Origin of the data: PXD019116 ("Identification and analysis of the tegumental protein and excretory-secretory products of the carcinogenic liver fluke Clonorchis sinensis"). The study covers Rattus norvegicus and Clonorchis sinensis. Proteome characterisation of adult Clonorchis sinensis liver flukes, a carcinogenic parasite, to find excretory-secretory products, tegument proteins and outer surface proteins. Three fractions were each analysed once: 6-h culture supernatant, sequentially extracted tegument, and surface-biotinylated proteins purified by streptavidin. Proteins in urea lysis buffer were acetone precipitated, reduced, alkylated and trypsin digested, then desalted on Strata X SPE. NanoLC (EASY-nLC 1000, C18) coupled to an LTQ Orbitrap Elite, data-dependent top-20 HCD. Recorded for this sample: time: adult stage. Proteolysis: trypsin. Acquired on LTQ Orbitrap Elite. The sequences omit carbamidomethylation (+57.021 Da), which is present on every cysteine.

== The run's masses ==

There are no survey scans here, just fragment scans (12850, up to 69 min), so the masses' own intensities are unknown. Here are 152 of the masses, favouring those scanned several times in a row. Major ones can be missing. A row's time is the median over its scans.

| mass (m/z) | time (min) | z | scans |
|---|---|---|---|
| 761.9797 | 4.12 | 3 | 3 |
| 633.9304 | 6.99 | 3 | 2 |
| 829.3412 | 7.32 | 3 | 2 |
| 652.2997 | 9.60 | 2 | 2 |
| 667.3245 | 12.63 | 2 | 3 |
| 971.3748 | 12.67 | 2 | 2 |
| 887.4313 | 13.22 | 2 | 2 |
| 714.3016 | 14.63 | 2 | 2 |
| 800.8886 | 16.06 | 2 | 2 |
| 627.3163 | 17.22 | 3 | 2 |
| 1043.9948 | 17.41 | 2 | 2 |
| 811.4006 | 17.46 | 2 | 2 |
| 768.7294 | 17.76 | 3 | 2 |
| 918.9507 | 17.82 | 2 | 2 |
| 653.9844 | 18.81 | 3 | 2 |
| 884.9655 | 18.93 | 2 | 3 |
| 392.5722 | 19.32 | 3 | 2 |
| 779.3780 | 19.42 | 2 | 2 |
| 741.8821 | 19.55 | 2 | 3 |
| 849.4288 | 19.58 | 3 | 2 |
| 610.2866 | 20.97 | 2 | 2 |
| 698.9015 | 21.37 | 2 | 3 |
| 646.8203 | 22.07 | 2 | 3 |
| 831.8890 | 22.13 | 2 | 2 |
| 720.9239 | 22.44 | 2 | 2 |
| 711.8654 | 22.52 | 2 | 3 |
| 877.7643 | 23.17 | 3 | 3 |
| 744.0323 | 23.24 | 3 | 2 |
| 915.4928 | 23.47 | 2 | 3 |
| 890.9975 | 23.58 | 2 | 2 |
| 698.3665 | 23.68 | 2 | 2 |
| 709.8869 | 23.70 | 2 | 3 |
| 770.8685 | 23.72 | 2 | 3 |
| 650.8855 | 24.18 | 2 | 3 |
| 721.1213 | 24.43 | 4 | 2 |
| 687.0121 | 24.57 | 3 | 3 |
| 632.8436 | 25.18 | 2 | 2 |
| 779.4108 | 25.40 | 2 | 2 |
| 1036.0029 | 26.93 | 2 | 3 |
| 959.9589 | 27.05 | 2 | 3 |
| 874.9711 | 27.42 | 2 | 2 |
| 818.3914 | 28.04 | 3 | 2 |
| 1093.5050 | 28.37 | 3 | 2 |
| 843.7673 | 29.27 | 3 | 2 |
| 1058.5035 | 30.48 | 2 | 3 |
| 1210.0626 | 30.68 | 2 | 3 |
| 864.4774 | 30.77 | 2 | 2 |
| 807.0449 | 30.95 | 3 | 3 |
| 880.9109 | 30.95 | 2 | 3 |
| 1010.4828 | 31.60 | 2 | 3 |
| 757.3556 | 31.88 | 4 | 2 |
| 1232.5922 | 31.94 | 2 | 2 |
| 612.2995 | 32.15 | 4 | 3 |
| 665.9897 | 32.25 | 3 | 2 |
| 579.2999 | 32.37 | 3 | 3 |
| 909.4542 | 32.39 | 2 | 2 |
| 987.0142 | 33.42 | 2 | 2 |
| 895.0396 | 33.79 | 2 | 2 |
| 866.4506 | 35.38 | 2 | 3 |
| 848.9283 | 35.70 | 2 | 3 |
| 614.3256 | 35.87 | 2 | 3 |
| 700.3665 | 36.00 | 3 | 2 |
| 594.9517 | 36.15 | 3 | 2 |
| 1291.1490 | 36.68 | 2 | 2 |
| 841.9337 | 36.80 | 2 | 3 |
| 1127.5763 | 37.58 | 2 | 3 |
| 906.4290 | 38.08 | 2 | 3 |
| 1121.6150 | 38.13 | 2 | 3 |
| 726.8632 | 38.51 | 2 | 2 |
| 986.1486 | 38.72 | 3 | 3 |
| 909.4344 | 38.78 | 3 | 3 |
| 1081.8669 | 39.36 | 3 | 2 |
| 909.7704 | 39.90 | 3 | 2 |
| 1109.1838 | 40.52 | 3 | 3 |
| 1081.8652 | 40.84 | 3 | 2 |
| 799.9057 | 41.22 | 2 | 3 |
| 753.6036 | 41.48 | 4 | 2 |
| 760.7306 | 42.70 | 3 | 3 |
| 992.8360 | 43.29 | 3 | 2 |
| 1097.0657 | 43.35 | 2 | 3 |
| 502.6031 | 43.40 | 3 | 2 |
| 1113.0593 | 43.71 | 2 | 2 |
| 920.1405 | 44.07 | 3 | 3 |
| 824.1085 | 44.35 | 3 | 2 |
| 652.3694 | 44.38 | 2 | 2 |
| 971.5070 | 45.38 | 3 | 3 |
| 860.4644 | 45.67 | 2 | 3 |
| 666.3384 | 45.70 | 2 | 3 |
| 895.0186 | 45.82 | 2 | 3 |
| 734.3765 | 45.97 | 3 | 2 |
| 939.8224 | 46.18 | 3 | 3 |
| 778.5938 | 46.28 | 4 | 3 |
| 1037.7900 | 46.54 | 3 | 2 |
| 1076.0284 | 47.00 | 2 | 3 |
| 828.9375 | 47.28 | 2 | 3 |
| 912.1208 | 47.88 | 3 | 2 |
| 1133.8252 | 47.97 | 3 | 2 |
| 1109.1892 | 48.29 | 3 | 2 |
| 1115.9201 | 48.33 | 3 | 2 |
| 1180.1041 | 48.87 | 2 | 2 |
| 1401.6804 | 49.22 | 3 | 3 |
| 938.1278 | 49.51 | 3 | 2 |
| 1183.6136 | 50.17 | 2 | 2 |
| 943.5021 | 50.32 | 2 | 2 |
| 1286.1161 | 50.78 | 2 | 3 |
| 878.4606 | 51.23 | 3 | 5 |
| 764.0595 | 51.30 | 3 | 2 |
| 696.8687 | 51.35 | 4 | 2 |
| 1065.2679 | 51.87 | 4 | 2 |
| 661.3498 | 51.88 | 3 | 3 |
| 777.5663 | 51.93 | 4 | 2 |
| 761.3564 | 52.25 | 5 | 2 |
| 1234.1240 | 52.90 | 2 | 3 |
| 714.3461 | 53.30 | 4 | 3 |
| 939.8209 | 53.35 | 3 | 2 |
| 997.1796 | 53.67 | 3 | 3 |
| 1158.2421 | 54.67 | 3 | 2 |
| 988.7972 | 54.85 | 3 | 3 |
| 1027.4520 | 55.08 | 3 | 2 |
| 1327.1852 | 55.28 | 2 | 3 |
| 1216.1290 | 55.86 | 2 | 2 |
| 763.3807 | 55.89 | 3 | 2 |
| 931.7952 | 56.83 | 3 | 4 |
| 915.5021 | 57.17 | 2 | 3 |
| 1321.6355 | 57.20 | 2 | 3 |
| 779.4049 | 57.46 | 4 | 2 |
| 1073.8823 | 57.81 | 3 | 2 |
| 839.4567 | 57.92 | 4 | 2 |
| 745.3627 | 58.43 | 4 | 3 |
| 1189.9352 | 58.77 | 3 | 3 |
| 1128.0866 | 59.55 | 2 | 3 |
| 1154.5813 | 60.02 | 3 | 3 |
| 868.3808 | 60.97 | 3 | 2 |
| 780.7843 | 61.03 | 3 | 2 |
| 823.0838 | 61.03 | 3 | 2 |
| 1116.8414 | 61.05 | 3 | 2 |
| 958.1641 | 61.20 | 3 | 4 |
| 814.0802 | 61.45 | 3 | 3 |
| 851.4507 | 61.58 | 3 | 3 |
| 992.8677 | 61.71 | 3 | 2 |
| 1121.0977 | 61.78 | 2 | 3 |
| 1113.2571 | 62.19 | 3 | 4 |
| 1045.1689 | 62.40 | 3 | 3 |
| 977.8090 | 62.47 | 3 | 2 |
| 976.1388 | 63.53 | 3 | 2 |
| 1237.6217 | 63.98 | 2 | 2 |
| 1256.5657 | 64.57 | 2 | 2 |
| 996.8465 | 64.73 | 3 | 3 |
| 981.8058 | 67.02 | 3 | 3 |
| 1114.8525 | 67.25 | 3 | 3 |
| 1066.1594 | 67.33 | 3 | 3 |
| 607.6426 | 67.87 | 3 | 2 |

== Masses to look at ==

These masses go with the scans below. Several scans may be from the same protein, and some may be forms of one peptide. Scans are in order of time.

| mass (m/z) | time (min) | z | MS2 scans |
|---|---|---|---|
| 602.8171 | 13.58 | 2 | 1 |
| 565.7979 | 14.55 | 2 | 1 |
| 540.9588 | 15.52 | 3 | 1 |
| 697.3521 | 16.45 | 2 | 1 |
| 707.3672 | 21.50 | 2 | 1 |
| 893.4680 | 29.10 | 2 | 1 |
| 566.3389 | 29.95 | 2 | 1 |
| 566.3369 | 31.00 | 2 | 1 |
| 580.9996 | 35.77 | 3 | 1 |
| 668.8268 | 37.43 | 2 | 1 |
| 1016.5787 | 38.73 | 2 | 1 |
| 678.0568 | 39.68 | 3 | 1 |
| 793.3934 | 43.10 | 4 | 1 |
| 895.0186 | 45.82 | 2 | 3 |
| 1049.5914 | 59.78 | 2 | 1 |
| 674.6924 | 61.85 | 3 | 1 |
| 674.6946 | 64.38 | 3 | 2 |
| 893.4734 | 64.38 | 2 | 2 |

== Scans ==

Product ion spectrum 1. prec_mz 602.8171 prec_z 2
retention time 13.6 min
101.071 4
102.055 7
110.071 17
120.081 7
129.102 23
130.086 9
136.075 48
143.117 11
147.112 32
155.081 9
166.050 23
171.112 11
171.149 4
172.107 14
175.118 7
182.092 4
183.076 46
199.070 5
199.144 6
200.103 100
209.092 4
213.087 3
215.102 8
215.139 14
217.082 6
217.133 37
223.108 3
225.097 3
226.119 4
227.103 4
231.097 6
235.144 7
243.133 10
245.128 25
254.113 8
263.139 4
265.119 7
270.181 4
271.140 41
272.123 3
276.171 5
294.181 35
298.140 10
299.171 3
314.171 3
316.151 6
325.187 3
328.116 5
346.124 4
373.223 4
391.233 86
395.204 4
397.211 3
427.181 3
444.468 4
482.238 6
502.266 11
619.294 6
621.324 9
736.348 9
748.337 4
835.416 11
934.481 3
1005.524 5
Fragment assignments: y(1) = 147.112, y(2) = 294.181, y(3) = 391.233, y(5) = 621.324, y(6) = 736.348, y(7) = 835.416, y(8) = 934.481, y(9) = 1005.524, b(2) = 200.103, b(3) = 271.140, y(1)-H2O = 129.102, y(1)-NH3 = 130.086, y(2)-H2O = 276.171, y(3)-H2O = 373.223, y(4)-H2O = 502.266, b(2)-H2O = 182.092, b(2)-NH3 = 183.076, b(3)-NH3 = 254.113, a(2) = 172.107, internal AV-CO = 143.117, internal AV = 171.112, internal VV-CO = 171.149, internal DT-H2O = 199.070, internal VV = 199.144, internal EP-H2O = 209.092, internal TE-H2O = 213.087, internal VD = 215.102, internal DT = 217.082, internal PF-CO = 217.133, internal EP = 227.103, internal TE = 231.097, internal PF = 245.128, internal AVV = 270.181, internal VDT-H2O = 298.140, internal QAV = 299.171, internal VVD = 314.171, internal VDT = 316.151, internal DTE-H2O = 328.116, internal DTE = 346.124, Q immonium = 101.071, E immonium = 102.055, F immonium = 120.081
What it could be:
* AQAVVDTEPFK: firm

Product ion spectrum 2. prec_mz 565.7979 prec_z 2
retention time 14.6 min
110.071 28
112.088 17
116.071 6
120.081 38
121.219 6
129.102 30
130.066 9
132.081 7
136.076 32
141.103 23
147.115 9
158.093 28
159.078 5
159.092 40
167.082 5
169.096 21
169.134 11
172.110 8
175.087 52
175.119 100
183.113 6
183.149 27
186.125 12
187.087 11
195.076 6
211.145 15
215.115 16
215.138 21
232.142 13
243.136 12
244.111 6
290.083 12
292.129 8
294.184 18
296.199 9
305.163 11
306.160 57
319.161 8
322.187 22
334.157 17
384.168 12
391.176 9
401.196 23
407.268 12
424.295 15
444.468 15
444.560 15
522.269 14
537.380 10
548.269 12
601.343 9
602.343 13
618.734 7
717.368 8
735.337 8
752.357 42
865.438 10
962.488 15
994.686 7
Fragment assignments: y(1) = 175.119, y(2) = 322.187, y(4) = 522.269, y(6) = 752.357, y(7) = 865.438, y(8) = 962.488, b(2) = 169.096, y(1)-NH3 = 158.093, y(2)-NH3 = 305.163, y(6)-NH3 = 735.337, a(2) = 141.103, R-NH3 immonium = 112.088, F immonium = 120.081
What it could be:
* PAPITEAEFR: firm

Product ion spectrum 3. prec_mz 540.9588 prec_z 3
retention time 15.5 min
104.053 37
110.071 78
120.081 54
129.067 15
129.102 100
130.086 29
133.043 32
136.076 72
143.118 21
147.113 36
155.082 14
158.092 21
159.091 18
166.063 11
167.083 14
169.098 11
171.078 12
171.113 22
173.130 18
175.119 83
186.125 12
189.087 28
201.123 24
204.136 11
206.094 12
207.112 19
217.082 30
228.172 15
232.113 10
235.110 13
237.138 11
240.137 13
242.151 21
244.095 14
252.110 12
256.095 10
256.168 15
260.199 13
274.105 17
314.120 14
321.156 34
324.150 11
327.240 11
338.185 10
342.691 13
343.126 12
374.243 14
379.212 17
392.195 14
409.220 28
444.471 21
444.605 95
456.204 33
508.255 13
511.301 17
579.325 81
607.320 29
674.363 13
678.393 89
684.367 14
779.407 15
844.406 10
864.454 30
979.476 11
Fragment assignments: y(1) = 175.119, y(2) = 338.185, y(3) = 409.220, y(5) = 579.325, y(6) = 678.393, b(2) = 228.172, b(3) = 327.240, b(6) = 684.367, b(6)++ = 342.691, b(7) = 844.406, y(1)-NH3 = 158.092, y(2)-NH3 = 321.156, y(3)-NH3 = 392.195, internal GLA = 242.151, internal VVG = 256.168, C(cam) immonium = 133.043, Y immonium = 136.076
What it could be:
* VKVDQNCVVGLAYR: firm

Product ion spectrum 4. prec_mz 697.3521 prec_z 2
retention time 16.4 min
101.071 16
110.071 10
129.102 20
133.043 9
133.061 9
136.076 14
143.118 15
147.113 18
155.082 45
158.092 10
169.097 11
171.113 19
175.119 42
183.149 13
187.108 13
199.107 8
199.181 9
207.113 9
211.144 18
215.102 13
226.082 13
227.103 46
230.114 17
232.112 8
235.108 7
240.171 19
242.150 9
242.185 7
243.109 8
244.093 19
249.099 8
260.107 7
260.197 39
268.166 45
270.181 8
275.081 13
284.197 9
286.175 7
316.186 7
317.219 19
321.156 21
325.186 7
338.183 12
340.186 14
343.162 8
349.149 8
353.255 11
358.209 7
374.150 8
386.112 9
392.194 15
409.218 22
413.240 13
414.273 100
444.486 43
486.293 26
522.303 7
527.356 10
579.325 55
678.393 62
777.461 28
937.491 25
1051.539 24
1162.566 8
Relative to scan 3, this peptide measures about 227.16 Da lighter. Shared peaks include scan 3's y(1), y(2), y(3), y(5) and y(6).
Fragment assignments: y(1) = 175.119, y(2) = 338.183, y(3) = 409.218, y(4) = 522.303, y(5) = 579.325, y(6) = 678.393, y(7) = 777.461, y(8) = 937.491, y(9) = 1051.539, b(2) = 215.102, b(3) = 343.162, y(1)-NH3 = 158.092, y(2)-NH3 = 321.156, y(3)-NH3 = 392.194, y(10)-NH3 = 1162.566, a(2) = 187.108, internal GLA = 242.150, internal VGL = 270.181, internal NCV = 374.150, Q immonium = 101.071, C(cam) immonium = 133.043, Y immonium = 136.076
What it could be:
* VDQNCVVGLAYR: firm

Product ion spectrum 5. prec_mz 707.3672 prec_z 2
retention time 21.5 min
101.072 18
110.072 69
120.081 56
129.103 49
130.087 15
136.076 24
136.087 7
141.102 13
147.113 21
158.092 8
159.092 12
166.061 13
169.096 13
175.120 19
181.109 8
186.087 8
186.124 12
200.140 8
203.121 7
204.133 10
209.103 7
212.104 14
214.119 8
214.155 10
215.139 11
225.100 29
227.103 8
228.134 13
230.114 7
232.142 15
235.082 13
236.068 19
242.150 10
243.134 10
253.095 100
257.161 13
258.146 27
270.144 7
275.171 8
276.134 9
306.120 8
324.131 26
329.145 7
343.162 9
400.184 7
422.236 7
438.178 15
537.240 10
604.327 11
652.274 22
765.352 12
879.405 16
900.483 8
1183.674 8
Fragment assignments: y(1) = 147.113, y(2) = 275.171, y(3) = 422.236, b(2) = 253.095, b(3) = 324.131, b(4) = 438.178, b(5) = 537.240, b(6) = 652.274, b(7) = 765.352, b(8) = 879.405, y(1)-H2O = 129.103, y(1)-NH3 = 130.087, y(2)-H2O = 257.161, y(2)-NH3 = 258.146, b(2)-H2O = 235.082, b(3)-H2O = 306.120, a(2) = 225.100, internal AN-CO = 158.092, internal HA-CO = 181.109, internal AN = 186.087, internal NV-CO = 186.124, internal LN-CO = 200.140, internal HA = 209.103, internal NV = 214.119, internal LN = 228.134, internal FQ = 276.134, internal NVD = 329.145, internal DLN = 343.162, internal ANVD = 400.184, Q immonium = 101.072, H immonium = 110.072, F immonium = 120.081
What it could be:
* DHANVDLNIFQK: firm

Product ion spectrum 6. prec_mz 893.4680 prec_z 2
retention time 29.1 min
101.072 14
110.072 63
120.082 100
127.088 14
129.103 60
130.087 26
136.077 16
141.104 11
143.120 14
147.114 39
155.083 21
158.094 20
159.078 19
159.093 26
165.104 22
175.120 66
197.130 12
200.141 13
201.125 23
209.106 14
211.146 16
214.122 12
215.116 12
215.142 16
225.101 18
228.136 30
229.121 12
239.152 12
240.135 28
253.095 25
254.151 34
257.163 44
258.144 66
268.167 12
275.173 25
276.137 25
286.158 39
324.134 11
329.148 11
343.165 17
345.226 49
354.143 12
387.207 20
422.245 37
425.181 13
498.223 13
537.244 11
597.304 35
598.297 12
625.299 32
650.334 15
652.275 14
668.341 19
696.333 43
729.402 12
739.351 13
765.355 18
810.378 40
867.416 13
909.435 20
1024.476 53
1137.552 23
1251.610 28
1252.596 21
Against scan 5, this peptide measures about 372.20 Da heavier. Shared peaks include scan 5's y(1), y(2) and y(3). Moved by the same mass: scan 5's b(2) to 625.299 (b(6) here), b(3) to 696.333 (b(7) here), b(4) to 810.378 (b(8) here), b(5) to 909.435 (b(9) here), b(6) to 1024.476 (b(10) here).
Fragment assignments: y(1) = 147.114, y(2) = 275.173, y(3) = 422.245, b(2) = 159.078, b(6) = 625.299, b(7) = 696.333, b(8) = 810.378, b(9) = 909.435, b(10) = 1024.476, b(11) = 1137.552, b(12) = 1251.610, y(1)-H2O = 129.103, y(1)-NH3 = 130.087, y(2)-H2O = 257.163, y(2)-NH3 = 258.144, b(3)-H2O = 254.151, a(6) = 597.304, a(7) = 668.341, internal DHA = 324.134, internal NVD = 329.148, internal DLN = 343.165, internal TDH = 354.143, internal TDHA = 425.181, Q immonium = 101.072, H immonium = 110.072, F immonium = 120.082
What it could be:
* ASLTDHANVDLNIFQK: firm

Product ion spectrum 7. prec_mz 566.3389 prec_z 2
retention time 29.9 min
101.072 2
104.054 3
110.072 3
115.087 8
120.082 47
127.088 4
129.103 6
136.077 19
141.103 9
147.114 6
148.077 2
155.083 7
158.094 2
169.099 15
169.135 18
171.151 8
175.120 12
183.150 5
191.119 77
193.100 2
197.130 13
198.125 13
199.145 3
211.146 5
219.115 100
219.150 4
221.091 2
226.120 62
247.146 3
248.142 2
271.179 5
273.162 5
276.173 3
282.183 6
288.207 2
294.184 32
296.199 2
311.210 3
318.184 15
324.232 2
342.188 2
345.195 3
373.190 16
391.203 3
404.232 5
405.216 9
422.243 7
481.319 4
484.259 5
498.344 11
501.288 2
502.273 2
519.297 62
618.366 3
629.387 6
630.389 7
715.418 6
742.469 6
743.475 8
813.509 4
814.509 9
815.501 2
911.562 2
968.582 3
Fragment assignments: y(1) = 147.114, y(2) = 294.184, y(3) = 422.243, y(4) = 519.297, y(5) = 618.366, y(6) = 715.418, b(2) = 219.115, b(3) = 318.184, y(1)-H2O = 129.103, y(2)-H2O = 276.173, y(3)-H2O = 404.232, y(3)-NH3 = 405.216, y(4)-H2O = 501.288, y(4)-NH3 = 502.273, a(2) = 191.119, internal VP-CO = 169.135, internal VV-CO = 171.151, internal VP = 197.130, internal PQ-CO = 198.125, internal VV = 199.145, internal FV-CO = 219.150, internal PQ = 226.120, internal FV = 247.146, internal VVP = 296.199, internal PQF = 373.190, Q immonium = 101.072, F immonium = 120.082
What it could be:
* AFVVPVPQFK: firm

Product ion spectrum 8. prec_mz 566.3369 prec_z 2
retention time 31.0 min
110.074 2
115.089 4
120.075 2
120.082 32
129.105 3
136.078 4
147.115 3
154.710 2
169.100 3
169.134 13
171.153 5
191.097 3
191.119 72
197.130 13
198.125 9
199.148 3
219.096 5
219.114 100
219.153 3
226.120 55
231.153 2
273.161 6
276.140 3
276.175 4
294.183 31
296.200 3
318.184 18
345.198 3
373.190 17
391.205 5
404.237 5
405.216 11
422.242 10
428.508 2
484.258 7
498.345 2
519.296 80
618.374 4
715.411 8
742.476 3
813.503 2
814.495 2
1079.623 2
The same precursor as scan 7. The peaks in common include scan 7's b(2), b(3), y(1), y(2), y(3) and y(4).
Fragment assignments: y(1) = 147.115, y(2) = 294.183, y(3) = 422.242, y(4) = 519.296, y(7) = 814.495, b(2) = 219.114, b(3) = 318.184, y(1)-H2O = 129.105, y(3)-NH3 = 405.216, a(2) = 191.119, internal VP-CO = 169.134, internal VP = 197.130, internal PQ-CO = 198.125, internal PQ = 226.120, internal VVP = 296.200, internal PQF = 373.190, F immonium = 120.082
What it could be:
* AFVVPVPQFK: firm

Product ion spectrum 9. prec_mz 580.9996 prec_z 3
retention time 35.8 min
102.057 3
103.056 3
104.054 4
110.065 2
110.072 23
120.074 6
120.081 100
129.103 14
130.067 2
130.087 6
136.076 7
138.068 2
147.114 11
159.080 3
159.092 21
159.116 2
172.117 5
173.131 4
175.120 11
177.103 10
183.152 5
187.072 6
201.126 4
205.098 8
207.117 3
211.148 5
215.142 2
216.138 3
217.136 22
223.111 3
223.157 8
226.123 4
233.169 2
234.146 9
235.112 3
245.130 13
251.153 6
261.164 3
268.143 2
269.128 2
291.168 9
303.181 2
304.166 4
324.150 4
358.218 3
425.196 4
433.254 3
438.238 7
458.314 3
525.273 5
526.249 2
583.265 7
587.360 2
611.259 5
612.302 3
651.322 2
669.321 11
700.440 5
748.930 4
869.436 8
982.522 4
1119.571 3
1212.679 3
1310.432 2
Fragment assignments: y(1) = 175.120, y(4) = 458.314, y(5) = 587.360, y(6) = 700.440, y(10) = 1212.679, y(12)++ = 748.930, b(2) = 245.130, a(2) = 217.136, E immonium = 102.057, M immonium = 104.054, W immonium = 159.092
What it could be:
* MIQRPQTWLEGLIR: fair

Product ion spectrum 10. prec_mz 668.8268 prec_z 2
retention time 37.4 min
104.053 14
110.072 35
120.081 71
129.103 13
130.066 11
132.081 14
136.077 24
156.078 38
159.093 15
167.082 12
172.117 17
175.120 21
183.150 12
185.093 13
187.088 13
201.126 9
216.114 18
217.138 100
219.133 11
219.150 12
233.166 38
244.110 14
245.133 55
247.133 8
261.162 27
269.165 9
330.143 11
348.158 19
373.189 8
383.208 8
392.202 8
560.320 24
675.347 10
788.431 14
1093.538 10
Fragment assignments: y(1) = 175.120, y(6) = 560.320, y(7) = 675.347, y(8) = 788.431, y(11) = 1093.538, b(2) = 244.110, y(4)-NH3 = 373.189, a(2) = 216.114, M immonium = 104.053, W immonium = 159.093
What it could be:
* GWSSMLDGLTGGR: good

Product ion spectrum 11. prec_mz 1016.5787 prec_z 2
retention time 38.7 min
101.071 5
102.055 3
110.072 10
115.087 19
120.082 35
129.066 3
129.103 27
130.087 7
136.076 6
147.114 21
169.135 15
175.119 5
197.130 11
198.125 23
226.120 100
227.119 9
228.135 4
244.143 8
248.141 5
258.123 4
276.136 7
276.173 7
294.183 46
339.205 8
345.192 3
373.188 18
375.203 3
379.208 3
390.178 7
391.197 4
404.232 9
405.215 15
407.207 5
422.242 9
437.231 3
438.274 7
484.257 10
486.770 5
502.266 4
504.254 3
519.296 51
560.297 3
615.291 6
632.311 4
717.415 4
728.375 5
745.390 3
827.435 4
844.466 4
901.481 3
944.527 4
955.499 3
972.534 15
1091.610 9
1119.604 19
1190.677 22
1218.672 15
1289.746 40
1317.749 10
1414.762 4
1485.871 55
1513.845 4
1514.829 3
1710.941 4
Relative to scan 7, the neutral mass is about 900.48 Da heavier. Shared peaks include that scan's y(1), y(2), y(3) and y(4). Shifted by that mass: scan 7's b(2) to 1119.604 (b(10) here), b(3) to 1218.672 (b(11) here).
Fragment assignments: y(1) = 147.114, y(2) = 294.183, y(3) = 422.242, y(4) = 519.296, b(2) = 244.143, b(3) = 407.207, b(4) = 504.254, b(5) = 632.311, b(6) = 745.390, b(7) = 844.466, b(8) = 901.481, b(9) = 972.534, b(9)++ = 486.770, b(10) = 1119.604, b(10)++ = 560.297, b(11) = 1218.672, b(12) = 1317.749, b(13) = 1414.762, b(14) = 1513.845, y(1)-H2O = 129.103, y(1)-NH3 = 130.087, y(2)-H2O = 276.173, y(3)-H2O = 404.232, y(3)-NH3 = 405.215, y(4)-NH3 = 502.266, b(2)-NH3 = 227.119, b(3)-NH3 = 390.178, b(5)-NH3 = 615.291, b(6)-NH3 = 728.375, b(7)-NH3 = 827.435, b(9)-NH3 = 955.499, a(3) = 379.208, a(10) = 1091.610, a(11) = 1190.677, a(12) = 1289.746, a(14) = 1485.871, internal GA = 129.066, internal VP-CO = 169.135, internal VP = 197.130, internal PQ-CO = 198.125, internal PQ = 226.120, internal VGA = 228.135, internal QF-CO = 248.141, internal QF = 276.136, internal PQI = 339.205, internal PQF = 373.188, internal VGAF = 375.203, internal PQIV = 438.274, Q immonium = 101.071, F immonium = 120.082, Y immonium = 136.076
What it could be:
* SRYPQIVGAFVVPVPQFK: firm

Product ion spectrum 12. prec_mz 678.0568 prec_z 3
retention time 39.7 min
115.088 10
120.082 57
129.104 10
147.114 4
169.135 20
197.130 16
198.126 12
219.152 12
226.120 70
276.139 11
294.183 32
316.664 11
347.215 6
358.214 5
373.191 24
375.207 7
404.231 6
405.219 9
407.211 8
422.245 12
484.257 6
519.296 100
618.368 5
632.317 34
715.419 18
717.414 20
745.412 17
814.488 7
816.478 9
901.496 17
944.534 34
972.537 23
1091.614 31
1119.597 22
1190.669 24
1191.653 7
Same neutral mass as scan 11, in a different charge state. Recurring here: scan 11's b(5), b(8), b(9), b(10), y(1), y(2), y(3) and y(4).
Fragment assignments: y(1) = 147.114, y(2) = 294.183, y(3) = 422.245, y(4) = 519.296, y(5) = 618.368, y(6) = 715.419, y(6)++ = 358.214, y(7) = 814.488, b(3) = 407.211, b(5) = 632.317, b(5)++ = 316.664, b(6) = 745.412, b(8) = 901.496, b(9) = 972.537, b(10) = 1119.597, y(1)-H2O = 129.104, y(3)-H2O = 404.231, y(3)-NH3 = 405.219, a(6) = 717.414, a(9) = 944.534, a(10) = 1091.614, internal VP-CO = 169.135, internal VP = 197.130, internal PQ-CO = 198.126, internal PQ = 226.120, internal QF = 276.139, internal PQF = 373.191, internal VGAF = 375.207, F immonium = 120.082
What it could be:
* SRYPQIVGAFVVPVPQFK: firm

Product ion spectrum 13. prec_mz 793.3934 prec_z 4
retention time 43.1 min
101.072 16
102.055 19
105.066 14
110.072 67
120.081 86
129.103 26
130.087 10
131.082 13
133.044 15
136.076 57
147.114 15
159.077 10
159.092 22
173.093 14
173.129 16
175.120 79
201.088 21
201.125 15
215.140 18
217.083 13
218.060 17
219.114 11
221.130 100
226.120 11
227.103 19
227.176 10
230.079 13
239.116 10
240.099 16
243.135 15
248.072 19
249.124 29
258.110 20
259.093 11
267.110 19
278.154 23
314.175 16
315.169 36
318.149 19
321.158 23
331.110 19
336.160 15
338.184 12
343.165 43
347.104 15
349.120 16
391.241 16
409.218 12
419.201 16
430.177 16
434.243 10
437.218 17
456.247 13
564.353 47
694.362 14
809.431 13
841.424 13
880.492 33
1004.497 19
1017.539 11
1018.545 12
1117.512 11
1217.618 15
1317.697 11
Fragment assignments: y(1) = 175.120, y(7) = 880.492, y(8) = 1017.539, y(10) = 1217.618, b(2) = 248.072, b(3) = 349.120, b(3)-H2O = 331.110, b(4)-H2O = 430.177, internal ALE = 314.175, internal GCE = 347.104, internal VAEH = 437.218, E immonium = 102.055, H immonium = 110.072, F immonium = 120.081, C(cam) immonium = 133.044, y(8) isotope = 1018.545
What it could be:
* SCTVVGCELSETALEAFVAEHPNLHMLR: tentative

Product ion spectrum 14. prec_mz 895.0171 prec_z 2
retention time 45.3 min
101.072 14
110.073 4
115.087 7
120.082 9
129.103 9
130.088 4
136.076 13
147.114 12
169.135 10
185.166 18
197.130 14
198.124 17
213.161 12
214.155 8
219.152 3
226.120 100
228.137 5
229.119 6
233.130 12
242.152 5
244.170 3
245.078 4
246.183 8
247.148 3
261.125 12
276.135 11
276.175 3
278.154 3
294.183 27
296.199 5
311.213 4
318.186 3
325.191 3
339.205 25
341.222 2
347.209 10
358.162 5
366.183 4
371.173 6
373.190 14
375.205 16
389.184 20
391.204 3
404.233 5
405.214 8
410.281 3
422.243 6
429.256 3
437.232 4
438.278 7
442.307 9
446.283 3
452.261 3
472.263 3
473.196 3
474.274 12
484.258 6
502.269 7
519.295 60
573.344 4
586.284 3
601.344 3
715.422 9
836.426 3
Against scan 11, the neutral mass is about 243.12 Da lighter. Shared peaks include that scan's y(1), y(2), y(3) and y(4). Shifted by that mass: scan 11's b(4) to 261.125 (b(2) here), b(5) to 389.184 (b(3) here), b(6) to 502.269 (b(4) here), b(7) to 601.344 (b(5) here).
Fragment assignments: y(1) = 147.114, y(2) = 294.183, y(3) = 422.243, y(4) = 519.295, y(6) = 715.422, b(2) = 261.125, b(3) = 389.184, b(4) = 502.269, b(5) = 601.344, y(1)-H2O = 129.103, y(1)-NH3 = 130.088, y(2)-H2O = 276.175, y(3)-H2O = 404.233, y(3)-NH3 = 405.214, b(3)-H2O = 371.173, b(4)-H2O = 484.258, a(2) = 233.130, a(4) = 474.274, a(5) = 573.344, internal VGA = 228.137, internal GAF = 276.135, internal VVP = 296.199, internal VPQ = 325.191, internal PQI = 339.205, internal QIV = 341.222, internal PQF = 373.190, internal VGAF = 375.205, Q immonium = 101.072, F immonium = 120.082, Y immonium = 136.076
What it could be:
* YPQIVGAFVVPVPQFK: firm

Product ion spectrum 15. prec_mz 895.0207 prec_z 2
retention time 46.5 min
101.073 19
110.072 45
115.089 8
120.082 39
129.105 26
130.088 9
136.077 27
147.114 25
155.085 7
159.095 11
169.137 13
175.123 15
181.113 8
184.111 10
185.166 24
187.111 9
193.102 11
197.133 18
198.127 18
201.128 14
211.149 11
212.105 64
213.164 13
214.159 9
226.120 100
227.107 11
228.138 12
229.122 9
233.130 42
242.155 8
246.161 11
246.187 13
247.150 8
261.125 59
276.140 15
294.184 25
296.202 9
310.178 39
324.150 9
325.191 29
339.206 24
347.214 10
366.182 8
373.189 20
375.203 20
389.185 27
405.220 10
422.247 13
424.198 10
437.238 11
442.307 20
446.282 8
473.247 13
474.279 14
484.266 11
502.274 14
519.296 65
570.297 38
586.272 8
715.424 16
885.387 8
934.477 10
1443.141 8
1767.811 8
Same precursor as scan 14. Recurring here: that scan's b(2), b(3), b(4), y(1), y(2), y(3), y(4) and y(6).
Fragment assignments: y(1) = 147.114, y(2) = 294.184, y(3) = 422.247, y(4) = 519.296, y(6) = 715.424, b(2) = 261.125, b(3) = 389.185, b(4) = 502.274, y(1)-H2O = 129.105, y(1)-NH3 = 130.088, y(3)-NH3 = 405.220, b(4)-H2O = 484.266, a(2) = 233.130, a(4) = 474.279, internal VGA = 228.138, internal GAF = 276.140, internal VVP = 296.202, internal VPQ = 325.191, internal PQI = 339.206, internal PQF = 373.189, internal VGAF = 375.203, Q immonium = 101.073, F immonium = 120.082, Y immonium = 136.077
What it could be:
* YPQIVGAFVVPVPQFK: firm

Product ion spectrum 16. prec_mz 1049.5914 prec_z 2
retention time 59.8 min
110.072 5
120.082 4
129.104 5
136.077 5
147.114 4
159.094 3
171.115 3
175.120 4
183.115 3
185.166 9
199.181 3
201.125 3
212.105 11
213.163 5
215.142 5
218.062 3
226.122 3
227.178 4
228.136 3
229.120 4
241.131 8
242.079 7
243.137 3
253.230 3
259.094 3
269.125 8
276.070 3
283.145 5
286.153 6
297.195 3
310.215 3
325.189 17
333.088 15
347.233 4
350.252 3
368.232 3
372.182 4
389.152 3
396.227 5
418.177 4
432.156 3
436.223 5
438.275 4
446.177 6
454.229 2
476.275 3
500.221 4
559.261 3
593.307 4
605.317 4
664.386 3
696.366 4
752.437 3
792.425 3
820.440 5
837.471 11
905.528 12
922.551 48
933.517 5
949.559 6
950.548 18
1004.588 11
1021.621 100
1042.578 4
Fragment assignments: y(1) = 147.114, y(3) = 347.233, y(4) = 476.275, y(5) = 605.317, y(9) = 1042.578, y(12)++ = 664.386, b(2) = 213.163, y(1)-H2O = 129.104, a(2) = 185.166
What it could be:
* LVGCDLLTIAPNLLEELSK: tentative

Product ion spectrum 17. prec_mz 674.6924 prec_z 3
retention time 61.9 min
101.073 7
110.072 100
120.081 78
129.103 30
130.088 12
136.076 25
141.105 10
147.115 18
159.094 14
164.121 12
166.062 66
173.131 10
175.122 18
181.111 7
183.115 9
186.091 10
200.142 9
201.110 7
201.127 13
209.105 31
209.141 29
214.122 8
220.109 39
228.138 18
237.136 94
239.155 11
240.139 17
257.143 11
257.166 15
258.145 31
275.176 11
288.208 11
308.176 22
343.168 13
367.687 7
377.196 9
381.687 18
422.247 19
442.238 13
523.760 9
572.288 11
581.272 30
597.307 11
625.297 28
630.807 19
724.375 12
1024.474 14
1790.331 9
Compared with scan 6, this peptide measures about 236.13 Da heavier. Shared peaks include that scan's y(1), y(2) and y(3).
Fragment assignments: y(1) = 147.115, y(2) = 275.176, y(3) = 422.247, b(2) = 237.136, b(3) = 308.176, b(7) = 724.375, b(10)++ = 523.760, b(12)++ = 630.807, y(1)-H2O = 129.103, y(1)-NH3 = 130.088, y(2)-H2O = 257.166, y(2)-NH3 = 258.145, b(4)-H2O = 377.196, a(2) = 209.141, internal SL-CO = 173.131, internal HA-CO = 181.111, internal SL-H2O = 183.115, internal AN = 186.091, internal LN-CO = 200.142, internal SL = 201.127, internal HA = 209.105, internal NV = 214.122, internal LN = 228.138, internal DLN = 343.168, internal NVDL = 442.238, Q immonium = 101.073, H immonium = 110.072, F immonium = 120.081
What it could be:
* VHASLTDHANVDLNIFQK: good

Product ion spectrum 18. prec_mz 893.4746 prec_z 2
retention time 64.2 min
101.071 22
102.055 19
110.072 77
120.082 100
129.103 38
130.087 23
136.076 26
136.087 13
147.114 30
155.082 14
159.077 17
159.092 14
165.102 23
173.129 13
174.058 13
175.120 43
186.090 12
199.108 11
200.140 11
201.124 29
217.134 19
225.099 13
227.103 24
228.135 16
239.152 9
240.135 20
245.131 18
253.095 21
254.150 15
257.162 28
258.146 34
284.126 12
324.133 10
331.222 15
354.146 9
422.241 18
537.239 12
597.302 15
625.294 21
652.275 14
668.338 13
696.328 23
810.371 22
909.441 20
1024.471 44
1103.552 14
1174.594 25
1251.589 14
The same precursor as scan 6, but 35 min later. Shared peaks include that scan's b(6), b(7), b(8), b(9), b(10), b(12), y(1) and y(3).
Fragment assignments: y(1) = 147.114, y(3) = 422.241, b(2) = 159.077, b(6) = 625.294, b(7) = 696.328, b(8) = 810.371, b(9) = 909.441, b(10) = 1024.471, b(12) = 1251.589, y(1)-H2O = 129.103, y(1)-NH3 = 130.087, y(2)-H2O = 257.162, y(2)-NH3 = 258.146, b(3)-H2O = 254.150, a(6) = 597.302, a(7) = 668.338, internal SL-CO = 173.129, internal LN-CO = 200.140, internal SL = 201.124, internal DH-CO = 225.099, internal LN = 228.135, internal DH = 253.095, internal DHA = 324.133, Q immonium = 101.071, H immonium = 110.072, F immonium = 120.082
What it could be:
* ASLTDHANVDLNIFQK: firm

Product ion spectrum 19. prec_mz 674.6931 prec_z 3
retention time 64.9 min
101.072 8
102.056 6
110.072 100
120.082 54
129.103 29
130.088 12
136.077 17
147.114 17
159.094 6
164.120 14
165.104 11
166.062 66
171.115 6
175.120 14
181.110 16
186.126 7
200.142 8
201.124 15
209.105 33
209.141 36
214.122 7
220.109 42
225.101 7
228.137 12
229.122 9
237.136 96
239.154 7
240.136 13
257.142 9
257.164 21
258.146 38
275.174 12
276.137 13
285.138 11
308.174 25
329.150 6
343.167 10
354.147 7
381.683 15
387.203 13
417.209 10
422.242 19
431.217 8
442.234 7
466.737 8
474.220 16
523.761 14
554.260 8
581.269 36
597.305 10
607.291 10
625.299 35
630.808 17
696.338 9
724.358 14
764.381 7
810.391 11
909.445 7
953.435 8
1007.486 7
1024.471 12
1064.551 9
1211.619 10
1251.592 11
The same precursor as scan 17, but 3 min later. Recurring here: that scan's b(2), b(3), b(7), b(10)++, b(12)++, y(1), y(2) and y(3).
Fragment assignments: y(1) = 147.114, y(2) = 275.174, y(3) = 422.242, b(2) = 237.136, b(3) = 308.174, b(7) = 724.358, b(8)++ = 431.217, b(9)++ = 466.737, b(10)++ = 523.761, b(12)++ = 630.808, y(1)-H2O = 129.103, y(1)-NH3 = 130.088, y(2)-H2O = 257.164, y(2)-NH3 = 258.146, a(2) = 209.141, internal HA-CO = 181.110, internal NV-CO = 186.126, internal LN-CO = 200.142, internal SL = 201.124, internal HA = 209.105, internal NV = 214.122, internal LN = 228.137, internal DL = 229.122, internal FQ = 276.137, internal NVD = 329.150, internal NVDL = 442.234, Q immonium = 101.072, H immonium = 110.072, F immonium = 120.082
What it could be:
* VHASLTDHANVDLNIFQK: firm

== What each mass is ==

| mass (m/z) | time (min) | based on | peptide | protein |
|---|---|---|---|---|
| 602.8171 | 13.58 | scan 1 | AQAVVDTEPFK | Voltage-dependent anion channel protein 2 (H2KPI5) |
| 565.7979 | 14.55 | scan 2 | PAPITEAEFR | Transaldolase (G7YEJ9) |
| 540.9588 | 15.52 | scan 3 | VKVDQNCVVGLAYR | Voltage-dependent anion channel protein 2 (H2KPI5) |
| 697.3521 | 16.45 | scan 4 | VDQNCVVGLAYR | Voltage-dependent anion channel protein 2 (H2KPI5) |
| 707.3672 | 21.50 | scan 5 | DHANVDLNIFQK | Voltage-dependent anion channel protein 2 (H2KPI5) |
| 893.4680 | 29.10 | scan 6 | ASLTDHANVDLNIFQK | Voltage-dependent anion channel protein 2 (H2KPI5) |
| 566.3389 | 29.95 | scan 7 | AFVVPVPQFK | Voltage-dependent anion channel protein 2 (H2KPI5) |
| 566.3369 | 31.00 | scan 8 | AFVVPVPQFK | Voltage-dependent anion channel protein 2 (H2KPI5) |
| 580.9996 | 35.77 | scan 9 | MIQRPQTWLEGLIR (uncertain) | Synaptotagmin-like protein 4 (G7Y864), if the peptide is right |
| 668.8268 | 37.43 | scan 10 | GWSSMLDGLTGGR | High affinity cationic amino acid transporter 1 (A0A3R7FW90) |
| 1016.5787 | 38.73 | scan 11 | SRYPQIVGAFVVPVPQFK | Voltage-dependent anion channel protein 2 (H2KPI5) |
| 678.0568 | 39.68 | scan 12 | SRYPQIVGAFVVPVPQFK | Voltage-dependent anion channel protein 2 (H2KPI5) |
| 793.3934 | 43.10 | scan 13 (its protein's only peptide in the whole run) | SCTVVGCELSETALEAFVAEHPNLHMLR (uncertain) | thiopurine S-methyltransferase (A0A8T1MQ33), if the peptide is right (rests on one peptide) |
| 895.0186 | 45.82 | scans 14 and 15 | YPQIVGAFVVPVPQFK | Voltage-dependent anion channel protein 2 (H2KPI5) |
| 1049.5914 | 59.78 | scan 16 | LVGCDLLTIAPNLLEELSK (uncertain) | Transaldolase (G7YEJ9), if the peptide is right |
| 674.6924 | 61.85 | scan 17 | VHASLTDHANVDLNIFQK | Voltage-dependent anion channel protein 2 (H2KPI5) |
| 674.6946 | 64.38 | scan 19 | VHASLTDHANVDLNIFQK | Voltage-dependent anion channel protein 2 (H2KPI5) |
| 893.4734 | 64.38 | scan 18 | ASLTDHANVDLNIFQK | Voltage-dependent anion channel protein 2 (H2KPI5) |

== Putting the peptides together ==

- Scans 1, 3, 4, 5, 6, 7, 8, 11, 12, 14, 15, 17, 18 and 19: 9 peptides of Voltage-dependent anion channel protein 2 (CLF_102045, H2KPI5). These scans cover residues 130-147, 153-163, 180-197 and 234-247 of its 303 residues.